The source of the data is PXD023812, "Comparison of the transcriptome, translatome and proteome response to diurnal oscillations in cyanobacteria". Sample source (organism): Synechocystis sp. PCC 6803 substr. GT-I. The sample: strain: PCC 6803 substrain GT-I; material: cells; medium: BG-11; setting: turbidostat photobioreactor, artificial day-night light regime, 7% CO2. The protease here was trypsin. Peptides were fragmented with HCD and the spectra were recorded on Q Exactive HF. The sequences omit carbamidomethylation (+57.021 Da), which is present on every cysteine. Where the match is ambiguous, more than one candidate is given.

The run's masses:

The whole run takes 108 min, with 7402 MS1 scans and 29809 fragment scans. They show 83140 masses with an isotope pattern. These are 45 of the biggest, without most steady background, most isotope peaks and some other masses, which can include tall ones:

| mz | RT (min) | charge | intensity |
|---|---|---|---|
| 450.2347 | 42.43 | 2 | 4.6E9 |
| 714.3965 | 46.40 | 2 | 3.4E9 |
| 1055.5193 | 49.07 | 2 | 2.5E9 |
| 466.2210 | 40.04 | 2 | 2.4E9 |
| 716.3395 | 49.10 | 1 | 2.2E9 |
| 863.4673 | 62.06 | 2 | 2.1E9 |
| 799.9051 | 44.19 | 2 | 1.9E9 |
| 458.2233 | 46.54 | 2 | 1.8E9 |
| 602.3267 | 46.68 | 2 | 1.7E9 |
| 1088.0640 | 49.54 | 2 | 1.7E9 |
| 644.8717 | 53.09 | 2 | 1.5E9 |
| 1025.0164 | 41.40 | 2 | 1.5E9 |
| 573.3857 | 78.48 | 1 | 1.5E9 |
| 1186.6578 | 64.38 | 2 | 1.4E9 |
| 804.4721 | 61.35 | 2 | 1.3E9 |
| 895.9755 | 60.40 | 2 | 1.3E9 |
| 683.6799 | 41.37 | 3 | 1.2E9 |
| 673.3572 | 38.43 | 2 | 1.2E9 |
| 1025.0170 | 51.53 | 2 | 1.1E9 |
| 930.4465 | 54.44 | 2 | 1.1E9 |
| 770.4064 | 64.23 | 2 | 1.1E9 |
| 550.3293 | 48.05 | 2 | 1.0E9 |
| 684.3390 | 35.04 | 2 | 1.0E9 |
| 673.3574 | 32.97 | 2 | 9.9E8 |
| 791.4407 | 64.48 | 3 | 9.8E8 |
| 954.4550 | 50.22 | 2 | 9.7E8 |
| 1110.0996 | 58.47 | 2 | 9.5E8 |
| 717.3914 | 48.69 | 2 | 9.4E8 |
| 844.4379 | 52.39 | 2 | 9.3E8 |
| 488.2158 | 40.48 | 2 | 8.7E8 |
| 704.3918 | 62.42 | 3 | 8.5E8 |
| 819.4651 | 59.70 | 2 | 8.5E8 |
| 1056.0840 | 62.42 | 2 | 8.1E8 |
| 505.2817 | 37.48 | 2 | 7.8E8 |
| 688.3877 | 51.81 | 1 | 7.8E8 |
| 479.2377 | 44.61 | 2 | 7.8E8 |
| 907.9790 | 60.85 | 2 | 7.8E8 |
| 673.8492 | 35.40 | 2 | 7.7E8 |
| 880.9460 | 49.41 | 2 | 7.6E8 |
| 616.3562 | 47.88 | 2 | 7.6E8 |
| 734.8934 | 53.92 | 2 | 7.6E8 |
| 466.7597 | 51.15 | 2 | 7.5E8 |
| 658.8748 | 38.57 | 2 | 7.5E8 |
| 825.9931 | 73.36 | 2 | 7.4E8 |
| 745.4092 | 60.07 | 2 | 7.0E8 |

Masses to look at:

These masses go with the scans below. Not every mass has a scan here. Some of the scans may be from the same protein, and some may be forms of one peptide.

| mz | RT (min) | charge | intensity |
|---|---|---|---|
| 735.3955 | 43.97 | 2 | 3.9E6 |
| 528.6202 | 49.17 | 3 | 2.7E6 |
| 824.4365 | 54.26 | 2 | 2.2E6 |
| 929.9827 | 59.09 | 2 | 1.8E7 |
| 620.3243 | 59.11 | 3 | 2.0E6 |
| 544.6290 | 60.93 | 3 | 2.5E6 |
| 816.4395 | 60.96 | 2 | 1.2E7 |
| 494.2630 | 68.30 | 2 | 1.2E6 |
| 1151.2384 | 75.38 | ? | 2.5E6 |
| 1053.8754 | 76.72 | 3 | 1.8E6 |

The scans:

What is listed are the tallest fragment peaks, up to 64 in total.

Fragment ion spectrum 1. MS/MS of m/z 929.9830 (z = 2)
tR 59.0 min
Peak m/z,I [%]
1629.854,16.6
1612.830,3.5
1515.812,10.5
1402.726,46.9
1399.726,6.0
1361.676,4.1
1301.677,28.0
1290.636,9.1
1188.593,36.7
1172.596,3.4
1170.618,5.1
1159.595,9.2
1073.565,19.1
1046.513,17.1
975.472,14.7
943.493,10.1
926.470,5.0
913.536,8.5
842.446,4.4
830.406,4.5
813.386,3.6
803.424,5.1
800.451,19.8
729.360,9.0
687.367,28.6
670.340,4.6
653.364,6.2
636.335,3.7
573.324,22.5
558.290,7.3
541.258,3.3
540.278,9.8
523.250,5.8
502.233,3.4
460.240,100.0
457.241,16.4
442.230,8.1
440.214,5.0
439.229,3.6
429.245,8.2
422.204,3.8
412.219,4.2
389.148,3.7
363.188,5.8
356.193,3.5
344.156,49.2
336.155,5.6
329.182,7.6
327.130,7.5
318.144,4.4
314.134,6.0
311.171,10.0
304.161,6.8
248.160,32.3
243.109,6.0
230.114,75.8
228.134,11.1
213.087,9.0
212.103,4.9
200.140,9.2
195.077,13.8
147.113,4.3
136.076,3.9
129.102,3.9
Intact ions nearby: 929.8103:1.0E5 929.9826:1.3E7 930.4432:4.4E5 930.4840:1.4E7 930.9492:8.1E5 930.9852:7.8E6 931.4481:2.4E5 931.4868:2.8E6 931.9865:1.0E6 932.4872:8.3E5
Likeliest peptide: TQNLTLDCLLNLPDTK [99%]
Peak identities:
  129.102 y1-H2O
  147.113 y1
  200.140 int. NL-CO
  212.103 b2-H2O
  213.087 b2-NH3
  228.134 int. NL
  230.114 b2
  243.109 int. QN
  248.160 y2
  311.171 int. NLT-H2O
  314.134 int. PDT
  327.130 b3-NH3
  329.182 int. NLT
  344.156 b3
  356.193 int. QNL
  363.188 y3
  389.148 int. LDC
  429.245 a4
  439.229 b4-H2O
  440.214 b4-NH3
  442.230 y4-H2O
  457.241 b4
  460.240 y4
  502.233 int. LDCL
  540.278 b5-H2O
  541.258 b5-NH3
  558.290 b5
  573.324 y5
  653.364 b6-H2O
  670.340 y6-NH3
  687.367 y6
  800.451 y7
  913.536 y8
  1073.565 y9
  1172.596 b10
  1188.593 y10
  1301.677 y11
  1399.726 b12
  1402.726 y12
  1515.812 y13
  1612.830 y14-NH3
  1629.854 y14
Likely also present: YATYAMLAGDASILDER, 2+, precursor 930.45. Ions: y2 304.161, b3 336.155, y7 803.424, y9 975.472, y10 1046.513, y11 1159.595, y12 1290.636, y13 1361.676

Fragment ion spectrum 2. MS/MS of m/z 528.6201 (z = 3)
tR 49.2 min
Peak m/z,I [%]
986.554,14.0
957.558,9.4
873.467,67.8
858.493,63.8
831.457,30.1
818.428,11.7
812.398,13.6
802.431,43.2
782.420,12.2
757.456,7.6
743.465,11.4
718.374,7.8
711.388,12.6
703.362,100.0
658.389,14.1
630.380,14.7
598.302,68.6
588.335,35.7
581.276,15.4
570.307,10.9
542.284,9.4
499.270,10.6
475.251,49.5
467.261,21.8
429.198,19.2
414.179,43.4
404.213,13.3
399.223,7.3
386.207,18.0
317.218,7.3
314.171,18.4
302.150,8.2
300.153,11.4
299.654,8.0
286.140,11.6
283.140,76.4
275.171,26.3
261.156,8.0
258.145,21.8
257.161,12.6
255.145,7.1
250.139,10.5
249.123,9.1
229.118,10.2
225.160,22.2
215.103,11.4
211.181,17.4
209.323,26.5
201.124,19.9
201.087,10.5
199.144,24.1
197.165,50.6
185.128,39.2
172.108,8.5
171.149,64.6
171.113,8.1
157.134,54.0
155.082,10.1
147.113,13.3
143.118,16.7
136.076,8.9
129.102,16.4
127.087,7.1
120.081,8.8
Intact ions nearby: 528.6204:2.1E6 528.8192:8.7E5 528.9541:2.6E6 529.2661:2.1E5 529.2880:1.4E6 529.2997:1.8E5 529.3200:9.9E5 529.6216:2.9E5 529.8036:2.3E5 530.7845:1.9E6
Likeliest peptide: LAPGQMIAVDLAEQK [99%]
Peak identities:
  127.087 int. PG-CO
  129.102 y1-H2O
  143.118 int. AV-CO
  147.113 y1
  155.082 int. PG
  157.134 a2
  171.113 int. AV
  185.128 b2
  201.087 int. AE
  201.124 int. DL-CO
  215.103 int. VD
  229.118 int. DL
  257.161 y2-H2O
  258.145 y2-NH3
  275.171 y2
  283.140 int. PGQ
  286.140 int. AVD
  300.153 int. DLA
  314.171 int. LAE
  386.207 y3-H2O
  399.223 int. IAVD
  404.213 y3
  414.179 int. PGQM
  429.198 int. DLAE
  467.261 b5
  475.251 y4
  570.307 a6
  581.276 b6-NH3
  588.335 y5
  598.302 b6
  703.362 y6
  711.388 b7
  782.420 b8
  802.431 y7
  873.467 y8
  986.554 y9

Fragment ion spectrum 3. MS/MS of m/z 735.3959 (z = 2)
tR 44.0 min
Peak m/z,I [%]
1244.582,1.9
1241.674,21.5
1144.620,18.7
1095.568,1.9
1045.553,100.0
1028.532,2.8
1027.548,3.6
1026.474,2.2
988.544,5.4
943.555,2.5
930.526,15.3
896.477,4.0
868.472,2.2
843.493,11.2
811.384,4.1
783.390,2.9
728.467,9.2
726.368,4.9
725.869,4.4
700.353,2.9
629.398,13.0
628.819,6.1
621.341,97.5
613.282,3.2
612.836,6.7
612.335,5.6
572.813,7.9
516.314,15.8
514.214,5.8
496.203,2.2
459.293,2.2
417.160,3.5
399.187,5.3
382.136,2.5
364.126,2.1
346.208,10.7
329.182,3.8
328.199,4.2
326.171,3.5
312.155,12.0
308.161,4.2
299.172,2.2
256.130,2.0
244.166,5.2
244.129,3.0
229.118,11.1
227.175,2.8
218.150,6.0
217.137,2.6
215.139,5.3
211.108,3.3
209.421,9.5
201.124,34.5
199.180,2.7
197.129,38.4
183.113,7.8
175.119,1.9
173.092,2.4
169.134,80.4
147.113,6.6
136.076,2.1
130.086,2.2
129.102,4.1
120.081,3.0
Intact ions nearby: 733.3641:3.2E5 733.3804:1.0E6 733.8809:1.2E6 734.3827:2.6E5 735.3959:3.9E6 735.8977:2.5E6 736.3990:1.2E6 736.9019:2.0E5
Likeliest peptide: EVPVN(deam)SDVLGIQAK [99%]
Peak identities:
  129.102 y1-H2O
  130.086 y1-NH3
  147.113 y1
  169.134 int. VP-CO
  197.129 int. VP
  201.124 a2
  211.108 b2-H2O
  218.150 y2
  229.118 b2
  299.172 int. GIQ
  308.161 b3-H2O
  312.155 int. PVN(deam)
  326.171 b3
  328.199 y3-H2O
  329.182 y3-NH3
  346.208 y3
  399.187 int. PVN(deam)S
  417.160 int. VN(deam)SD
  459.293 y4
  514.214 int. PVN(deam)SD
  516.314 y5
  572.813 y11(2+)
  612.335 y12-H2O(2+)
  612.836 y12-H2O(2+)+i
  613.282 int. PVN(deam)SDV
  621.341 y12(2+)
  629.398 y6
  728.467 y7
  843.493 y8
  930.526 y9
  1027.548 y10-H2O
  1028.532 y10-NH3
  1045.553 y10
  1144.620 y11
  1241.674 y12

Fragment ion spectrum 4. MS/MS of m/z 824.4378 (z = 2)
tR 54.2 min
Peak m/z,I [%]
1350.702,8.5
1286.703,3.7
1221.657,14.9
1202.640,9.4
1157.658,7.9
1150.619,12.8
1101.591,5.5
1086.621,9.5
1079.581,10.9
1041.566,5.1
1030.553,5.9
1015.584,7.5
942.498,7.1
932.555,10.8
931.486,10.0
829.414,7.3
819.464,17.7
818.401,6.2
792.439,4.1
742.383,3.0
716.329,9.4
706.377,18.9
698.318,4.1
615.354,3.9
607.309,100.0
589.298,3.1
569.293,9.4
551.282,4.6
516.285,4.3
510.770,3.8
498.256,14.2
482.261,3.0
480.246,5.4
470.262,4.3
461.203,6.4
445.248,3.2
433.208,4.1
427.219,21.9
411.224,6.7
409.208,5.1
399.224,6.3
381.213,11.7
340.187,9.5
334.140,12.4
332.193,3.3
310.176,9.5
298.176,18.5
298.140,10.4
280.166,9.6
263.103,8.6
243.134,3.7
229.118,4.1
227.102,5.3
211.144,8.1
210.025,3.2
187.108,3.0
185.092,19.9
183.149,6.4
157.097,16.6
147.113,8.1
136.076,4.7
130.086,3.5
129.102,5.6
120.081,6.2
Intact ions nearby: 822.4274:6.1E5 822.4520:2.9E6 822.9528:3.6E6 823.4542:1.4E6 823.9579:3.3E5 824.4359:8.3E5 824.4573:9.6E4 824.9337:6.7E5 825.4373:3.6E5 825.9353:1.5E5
Likeliest peptide: SPLEAAM(ox)ILVPEAYK [99%]
Peak identities:
  129.102 y1-H2O
  130.086 y1-NH3
  136.076 immonium Y
  147.113 y1
  157.097 a2
  183.149 int. PL-CO
  185.092 b2
  211.144 int. PL
  227.102 int. PE
  243.134 int. LE
  280.166 b3-H2O
  298.140 int. PEA
  298.176 b3
  310.176 y2
  340.187 int. PLE
  381.213 y3
  399.224 a4
  409.208 b4-H2O
  411.224 int. PLEA
  427.219 b4
  445.248 int. AM(ox)IL
  461.203 int. PEAY
  470.262 a5
  480.246 b5-H2O
  482.261 int. PLEAA
  498.256 b5
  551.282 b6-H2O
  569.293 b6
  589.298 y5-H2O
  607.309 y5
  698.318 b7-H2O
  706.377 y6
  716.329 b7
  792.439 precursor-CH4SO(2+)
  819.464 y7
  829.414 b8
  942.498 b9
  1015.584 y9-CH4SO
  1041.566 b10
  1079.581 y9
  1086.621 y10-CH4SO
  1150.619 y10
  1157.658 y11-CH4SO
  1221.657 y11
  1286.703 y12-CH4SO
  1350.702 y12

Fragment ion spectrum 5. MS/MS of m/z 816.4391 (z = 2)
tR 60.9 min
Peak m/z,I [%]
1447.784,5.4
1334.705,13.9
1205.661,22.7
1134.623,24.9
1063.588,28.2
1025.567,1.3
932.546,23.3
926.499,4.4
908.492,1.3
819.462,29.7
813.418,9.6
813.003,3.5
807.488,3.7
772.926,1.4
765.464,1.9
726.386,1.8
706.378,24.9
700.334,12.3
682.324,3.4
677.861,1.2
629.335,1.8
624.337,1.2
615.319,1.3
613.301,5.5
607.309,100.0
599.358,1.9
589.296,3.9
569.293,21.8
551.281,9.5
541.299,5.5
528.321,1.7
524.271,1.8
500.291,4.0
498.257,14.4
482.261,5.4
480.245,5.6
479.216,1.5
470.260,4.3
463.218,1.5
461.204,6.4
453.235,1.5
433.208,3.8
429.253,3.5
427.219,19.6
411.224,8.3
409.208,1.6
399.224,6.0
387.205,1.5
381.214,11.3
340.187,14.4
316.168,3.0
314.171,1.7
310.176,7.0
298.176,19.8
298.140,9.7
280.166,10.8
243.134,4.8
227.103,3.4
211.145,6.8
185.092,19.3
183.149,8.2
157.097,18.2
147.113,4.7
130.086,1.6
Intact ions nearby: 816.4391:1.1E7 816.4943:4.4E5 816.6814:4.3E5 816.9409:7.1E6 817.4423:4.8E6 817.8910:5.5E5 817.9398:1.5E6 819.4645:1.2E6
Compared with scan 4, this peptide measures about 16.00 Da lighter. The peaks in common include scan 4's b5, b6, y1, y2, y3, y5, y6 and y7. Moved by the same mass: scan 4's b7 to 700.334, b8 to 813.418, b9 to 926.499, b10 to 1025.567, y9 to 1063.588.
Likeliest peptide: SPLEAAMILVPEAYK [99%]
Peak identities:
  130.086 y1-NH3
  147.113 y1
  157.097 a2
  183.149 int. PL-CO
  185.092 b2
  211.145 int. PL
  227.103 int. PE
  243.134 int. LE
  280.166 b3-H2O
  298.140 int. PEA
  298.176 b3
  310.176 y2
  314.171 int. LEA
  316.168 int. AMI
  340.187 int. PLE
  381.214 y3
  387.205 int. AAMI
  399.224 a4
  409.208 b4-H2O
  411.224 int. PLEA
  427.219 b4
  429.253 int. AMIL
  461.204 int. PEAY
  470.260 a5
  480.245 b5-H2O
  482.261 int. PLEAA
  498.257 b5
  541.299 a6
  551.281 b6-H2O
  569.293 b6
  589.296 y5-H2O
  607.309 y5
  613.301 int. PLEAAM
  682.324 b7-H2O
  700.334 b7
  706.378 y6
  772.926 y14(2+)
  813.418 b8
  819.462 y7
  908.492 b9-H2O
  926.499 b9
  932.546 y8
  1025.567 b10
  1063.588 y9
  1134.623 y10
  1205.661 y11
  1334.705 y12
  1447.784 y13

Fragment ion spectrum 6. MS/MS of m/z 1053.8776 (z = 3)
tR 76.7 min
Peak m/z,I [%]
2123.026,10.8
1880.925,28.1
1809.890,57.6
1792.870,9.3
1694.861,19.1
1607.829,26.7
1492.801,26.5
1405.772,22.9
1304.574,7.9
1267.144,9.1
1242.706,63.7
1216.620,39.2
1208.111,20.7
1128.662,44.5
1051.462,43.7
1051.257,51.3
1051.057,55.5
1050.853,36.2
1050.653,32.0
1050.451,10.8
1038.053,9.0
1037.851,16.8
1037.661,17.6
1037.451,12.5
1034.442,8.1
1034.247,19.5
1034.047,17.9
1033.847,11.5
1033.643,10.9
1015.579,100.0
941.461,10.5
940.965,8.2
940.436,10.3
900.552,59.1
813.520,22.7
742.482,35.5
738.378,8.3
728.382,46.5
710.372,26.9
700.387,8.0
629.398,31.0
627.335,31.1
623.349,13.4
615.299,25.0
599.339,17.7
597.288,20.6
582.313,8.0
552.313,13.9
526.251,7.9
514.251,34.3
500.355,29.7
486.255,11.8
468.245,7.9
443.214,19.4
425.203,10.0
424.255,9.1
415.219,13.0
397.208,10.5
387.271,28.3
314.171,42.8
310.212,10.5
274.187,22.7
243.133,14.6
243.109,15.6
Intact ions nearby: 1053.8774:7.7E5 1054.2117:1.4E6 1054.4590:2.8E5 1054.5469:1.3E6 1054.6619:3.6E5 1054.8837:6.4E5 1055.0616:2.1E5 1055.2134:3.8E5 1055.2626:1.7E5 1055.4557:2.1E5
Likeliest peptide: AELEALTPIVNQAN(deam)SDSYNLDSALELLVR [95%]
Peak identities:
  243.109 int. NQ
  243.133 int. EL
  274.187 y2
  310.212 int. PIV
  314.171 b3
  387.271 y3
  415.219 a4
  424.255 int. PIVN
  425.203 b4-H2O
  443.214 b4
  486.255 a5
  500.355 y4
  514.251 b5
  552.313 int. PIVNQ
  599.339 a6
  623.349 int. PIVNQA
  627.335 b6
  629.398 y5
  700.387 a7
  710.372 b7-H2O
  728.382 b7
  742.482 y6
  813.520 y7
  900.552 y8
  940.965 y17(2+)
  941.461 y17(2+)+i
  1015.579 y9
  1128.662 y10
  1208.111 y22-NH3(2+)
  1216.620 y22(2+)
  1242.706 y11
  1267.144 y23(2+)
  1405.772 y12
  1492.801 y13
  1607.829 y14
  1694.861 y15
  1792.870 y16-NH3
  1809.890 y16
  1880.925 y17
  2123.026 y19

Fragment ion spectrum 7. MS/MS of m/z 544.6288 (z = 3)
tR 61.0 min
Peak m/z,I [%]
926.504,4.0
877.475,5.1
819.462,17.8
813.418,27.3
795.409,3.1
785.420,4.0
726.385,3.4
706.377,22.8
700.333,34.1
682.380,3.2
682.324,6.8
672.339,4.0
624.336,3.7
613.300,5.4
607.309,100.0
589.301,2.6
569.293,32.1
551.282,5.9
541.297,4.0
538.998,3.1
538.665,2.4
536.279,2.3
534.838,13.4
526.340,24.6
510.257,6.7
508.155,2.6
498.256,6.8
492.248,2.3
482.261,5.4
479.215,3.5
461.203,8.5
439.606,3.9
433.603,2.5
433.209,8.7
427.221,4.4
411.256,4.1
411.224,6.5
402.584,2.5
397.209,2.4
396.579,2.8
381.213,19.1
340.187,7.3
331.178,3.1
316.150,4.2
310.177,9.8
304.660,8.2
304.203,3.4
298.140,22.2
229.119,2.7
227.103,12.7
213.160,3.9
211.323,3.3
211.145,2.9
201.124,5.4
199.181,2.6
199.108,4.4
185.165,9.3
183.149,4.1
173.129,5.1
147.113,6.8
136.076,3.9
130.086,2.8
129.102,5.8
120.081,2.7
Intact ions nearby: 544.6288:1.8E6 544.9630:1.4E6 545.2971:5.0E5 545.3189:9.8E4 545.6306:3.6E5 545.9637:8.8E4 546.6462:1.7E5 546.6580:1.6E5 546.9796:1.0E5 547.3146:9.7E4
Same neutral mass as scan 5, in a different charge state and at about the same time. Shared peaks include that scan's b8, b9, y1, y2, y3, y5, y6 and y7.
Likeliest peptide: SPLEAAMILVPEAYK [98%]
Peak identities:
  129.102 y1-H2O
  130.086 y1-NH3
  136.076 immonium Y
  147.113 y1
  183.149 int. PL-CO
  185.165 int. LV-CO
  199.108 int. PE-CO
  211.145 int. PL
  213.160 int. LV
  227.103 int. PE
  298.140 int. PEA
  310.177 y2
  340.187 int. PLE
  381.213 y3
  397.209 int. VPEA
  411.224 int. PLEA
  427.221 b4
  461.203 int. PEAY
  482.261 int. PLEAA
  492.248 y4-H2O
  498.256 b5
  510.257 y4
  541.297 a6
  551.282 b6-H2O
  569.293 b6
  589.301 y5-H2O
  607.309 y5
  613.300 int. PLEAAM
  672.339 a7
  682.324 b7-H2O
  700.333 b7
  706.377 y6
  785.420 a8
  795.409 b8-H2O
  813.418 b8
  819.462 y7
  926.504 b9

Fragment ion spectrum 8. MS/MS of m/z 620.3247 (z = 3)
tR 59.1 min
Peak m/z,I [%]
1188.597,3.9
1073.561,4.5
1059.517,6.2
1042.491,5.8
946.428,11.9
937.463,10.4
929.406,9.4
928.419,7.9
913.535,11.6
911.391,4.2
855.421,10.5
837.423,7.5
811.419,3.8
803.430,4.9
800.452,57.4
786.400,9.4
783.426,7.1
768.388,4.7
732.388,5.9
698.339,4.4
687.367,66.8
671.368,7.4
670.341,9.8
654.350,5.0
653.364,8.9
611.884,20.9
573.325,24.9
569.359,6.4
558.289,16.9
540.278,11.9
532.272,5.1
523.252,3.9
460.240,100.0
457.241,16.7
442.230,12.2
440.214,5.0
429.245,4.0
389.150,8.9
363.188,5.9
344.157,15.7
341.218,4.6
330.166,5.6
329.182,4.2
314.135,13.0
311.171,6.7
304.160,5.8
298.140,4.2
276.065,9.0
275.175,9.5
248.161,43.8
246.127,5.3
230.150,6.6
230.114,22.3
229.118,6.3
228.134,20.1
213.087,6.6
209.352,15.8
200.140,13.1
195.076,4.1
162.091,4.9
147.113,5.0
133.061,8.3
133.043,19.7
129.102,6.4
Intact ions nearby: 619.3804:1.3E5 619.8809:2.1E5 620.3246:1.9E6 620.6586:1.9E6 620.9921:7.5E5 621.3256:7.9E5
Same neutral mass as scan 1, at another charge and at about the same time. The peaks in common include scan 1's y3, y4, y5, y6, y7, y8, y9 and y10.
Likeliest peptide: TQNLTLDCLLNLPDTK [99%]
Peak identities:
  129.102 y1-H2O
  133.043 immonium C(cam)
  147.113 y1
  200.140 int. NL-CO
  213.087 b2-NH3
  228.134 int. NL
  229.118 int. LD
  230.114 b2
  230.150 y2-H2O
  248.161 y2
  276.065 int. DC
  311.171 int. NLT-H2O
  314.135 int. PDT
  329.182 int. NLT
  330.166 int. TLD
  341.218 int. LLN
  344.157 b3
  363.188 y3
  389.150 int. LDC
  429.245 a4
  440.214 b4-NH3
  442.230 y4-H2O
  457.241 b4
  460.240 y4
  540.278 b5-H2O
  558.289 b5
  573.325 y5
  653.364 b6-H2O
  654.350 b6-NH3
  670.341 y6-NH3
  671.368 b6
  687.367 y6
  768.388 b7-H2O
  783.426 y7-NH3
  786.400 b7
  800.452 y7
  913.535 y8
  928.419 b8-H2O
  929.406 b8-NH3
  946.428 b8
  1042.491 b9-NH3
  1059.517 b9
  1073.561 y9
  1188.597 y10

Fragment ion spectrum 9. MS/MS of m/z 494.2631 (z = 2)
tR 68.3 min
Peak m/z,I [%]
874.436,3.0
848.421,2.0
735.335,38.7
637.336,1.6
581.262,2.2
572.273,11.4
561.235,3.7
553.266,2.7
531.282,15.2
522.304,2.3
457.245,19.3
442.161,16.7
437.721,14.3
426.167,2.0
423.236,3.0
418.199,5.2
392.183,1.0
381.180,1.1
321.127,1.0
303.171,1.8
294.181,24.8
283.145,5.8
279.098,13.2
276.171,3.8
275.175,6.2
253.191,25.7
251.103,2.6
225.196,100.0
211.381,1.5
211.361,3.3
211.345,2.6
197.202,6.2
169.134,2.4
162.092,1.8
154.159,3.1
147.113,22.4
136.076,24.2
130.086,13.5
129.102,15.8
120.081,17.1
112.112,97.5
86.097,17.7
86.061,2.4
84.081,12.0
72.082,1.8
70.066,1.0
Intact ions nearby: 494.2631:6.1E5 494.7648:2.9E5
Likeliest peptide: (+26)-LLYDYFK [85%]; else none of these [15%]
Peak identities:
  84.081 immonium K-NH3
  86.097 immonium L/I
  112.112 a1
  120.081 immonium F
  129.102 y1-H2O
  130.086 y1-NH3
  136.076 immonium Y
  147.113 y1
  225.196 a2
  251.103 int. YD-CO
  253.191 b2
  276.171 y2-H2O
  279.098 int. YD
  294.181 y2
  392.183 int. LYD
  426.167 int. DYF
  442.161 int. YDY
  457.245 y3
  531.282 b4
  572.273 y4
  735.335 y5
  848.421 y6

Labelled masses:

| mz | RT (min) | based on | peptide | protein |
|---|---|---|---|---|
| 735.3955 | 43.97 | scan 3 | EVPVN(deam)SDVLGIQAK | gltS |
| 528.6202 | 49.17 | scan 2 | LAPGQMIAVDLAEQK | gltS |
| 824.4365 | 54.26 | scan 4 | SPLEAAM(ox)ILVPEAYK | gltS |
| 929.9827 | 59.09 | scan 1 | TQNLTLDCLLNLPDTK | gltS |
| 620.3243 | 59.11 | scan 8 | TQNLTLDCLLNLPDTK | gltS |
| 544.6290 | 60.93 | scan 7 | SPLEAAMILVPEAYK | gltS |
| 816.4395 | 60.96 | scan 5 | SPLEAAMILVPEAYK | gltS |
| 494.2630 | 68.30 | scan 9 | (+26)-LLYDYFK | gltS |
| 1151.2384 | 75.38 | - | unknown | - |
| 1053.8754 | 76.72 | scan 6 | AELEALTPIVNQAN(deam)SDSYNLDSALELLVR | gltS |

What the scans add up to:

- Scans 1, 2, 3, 4, 5, 6, 7, 8 and 9: 6 peptides of Ferredoxin-dependent glutamate synthase 2 (gltS, P55038). These scans cover residues 145-158, 291-319, 323-337, 420-434, 526-532 and 1250-1265 of its 1556 residues.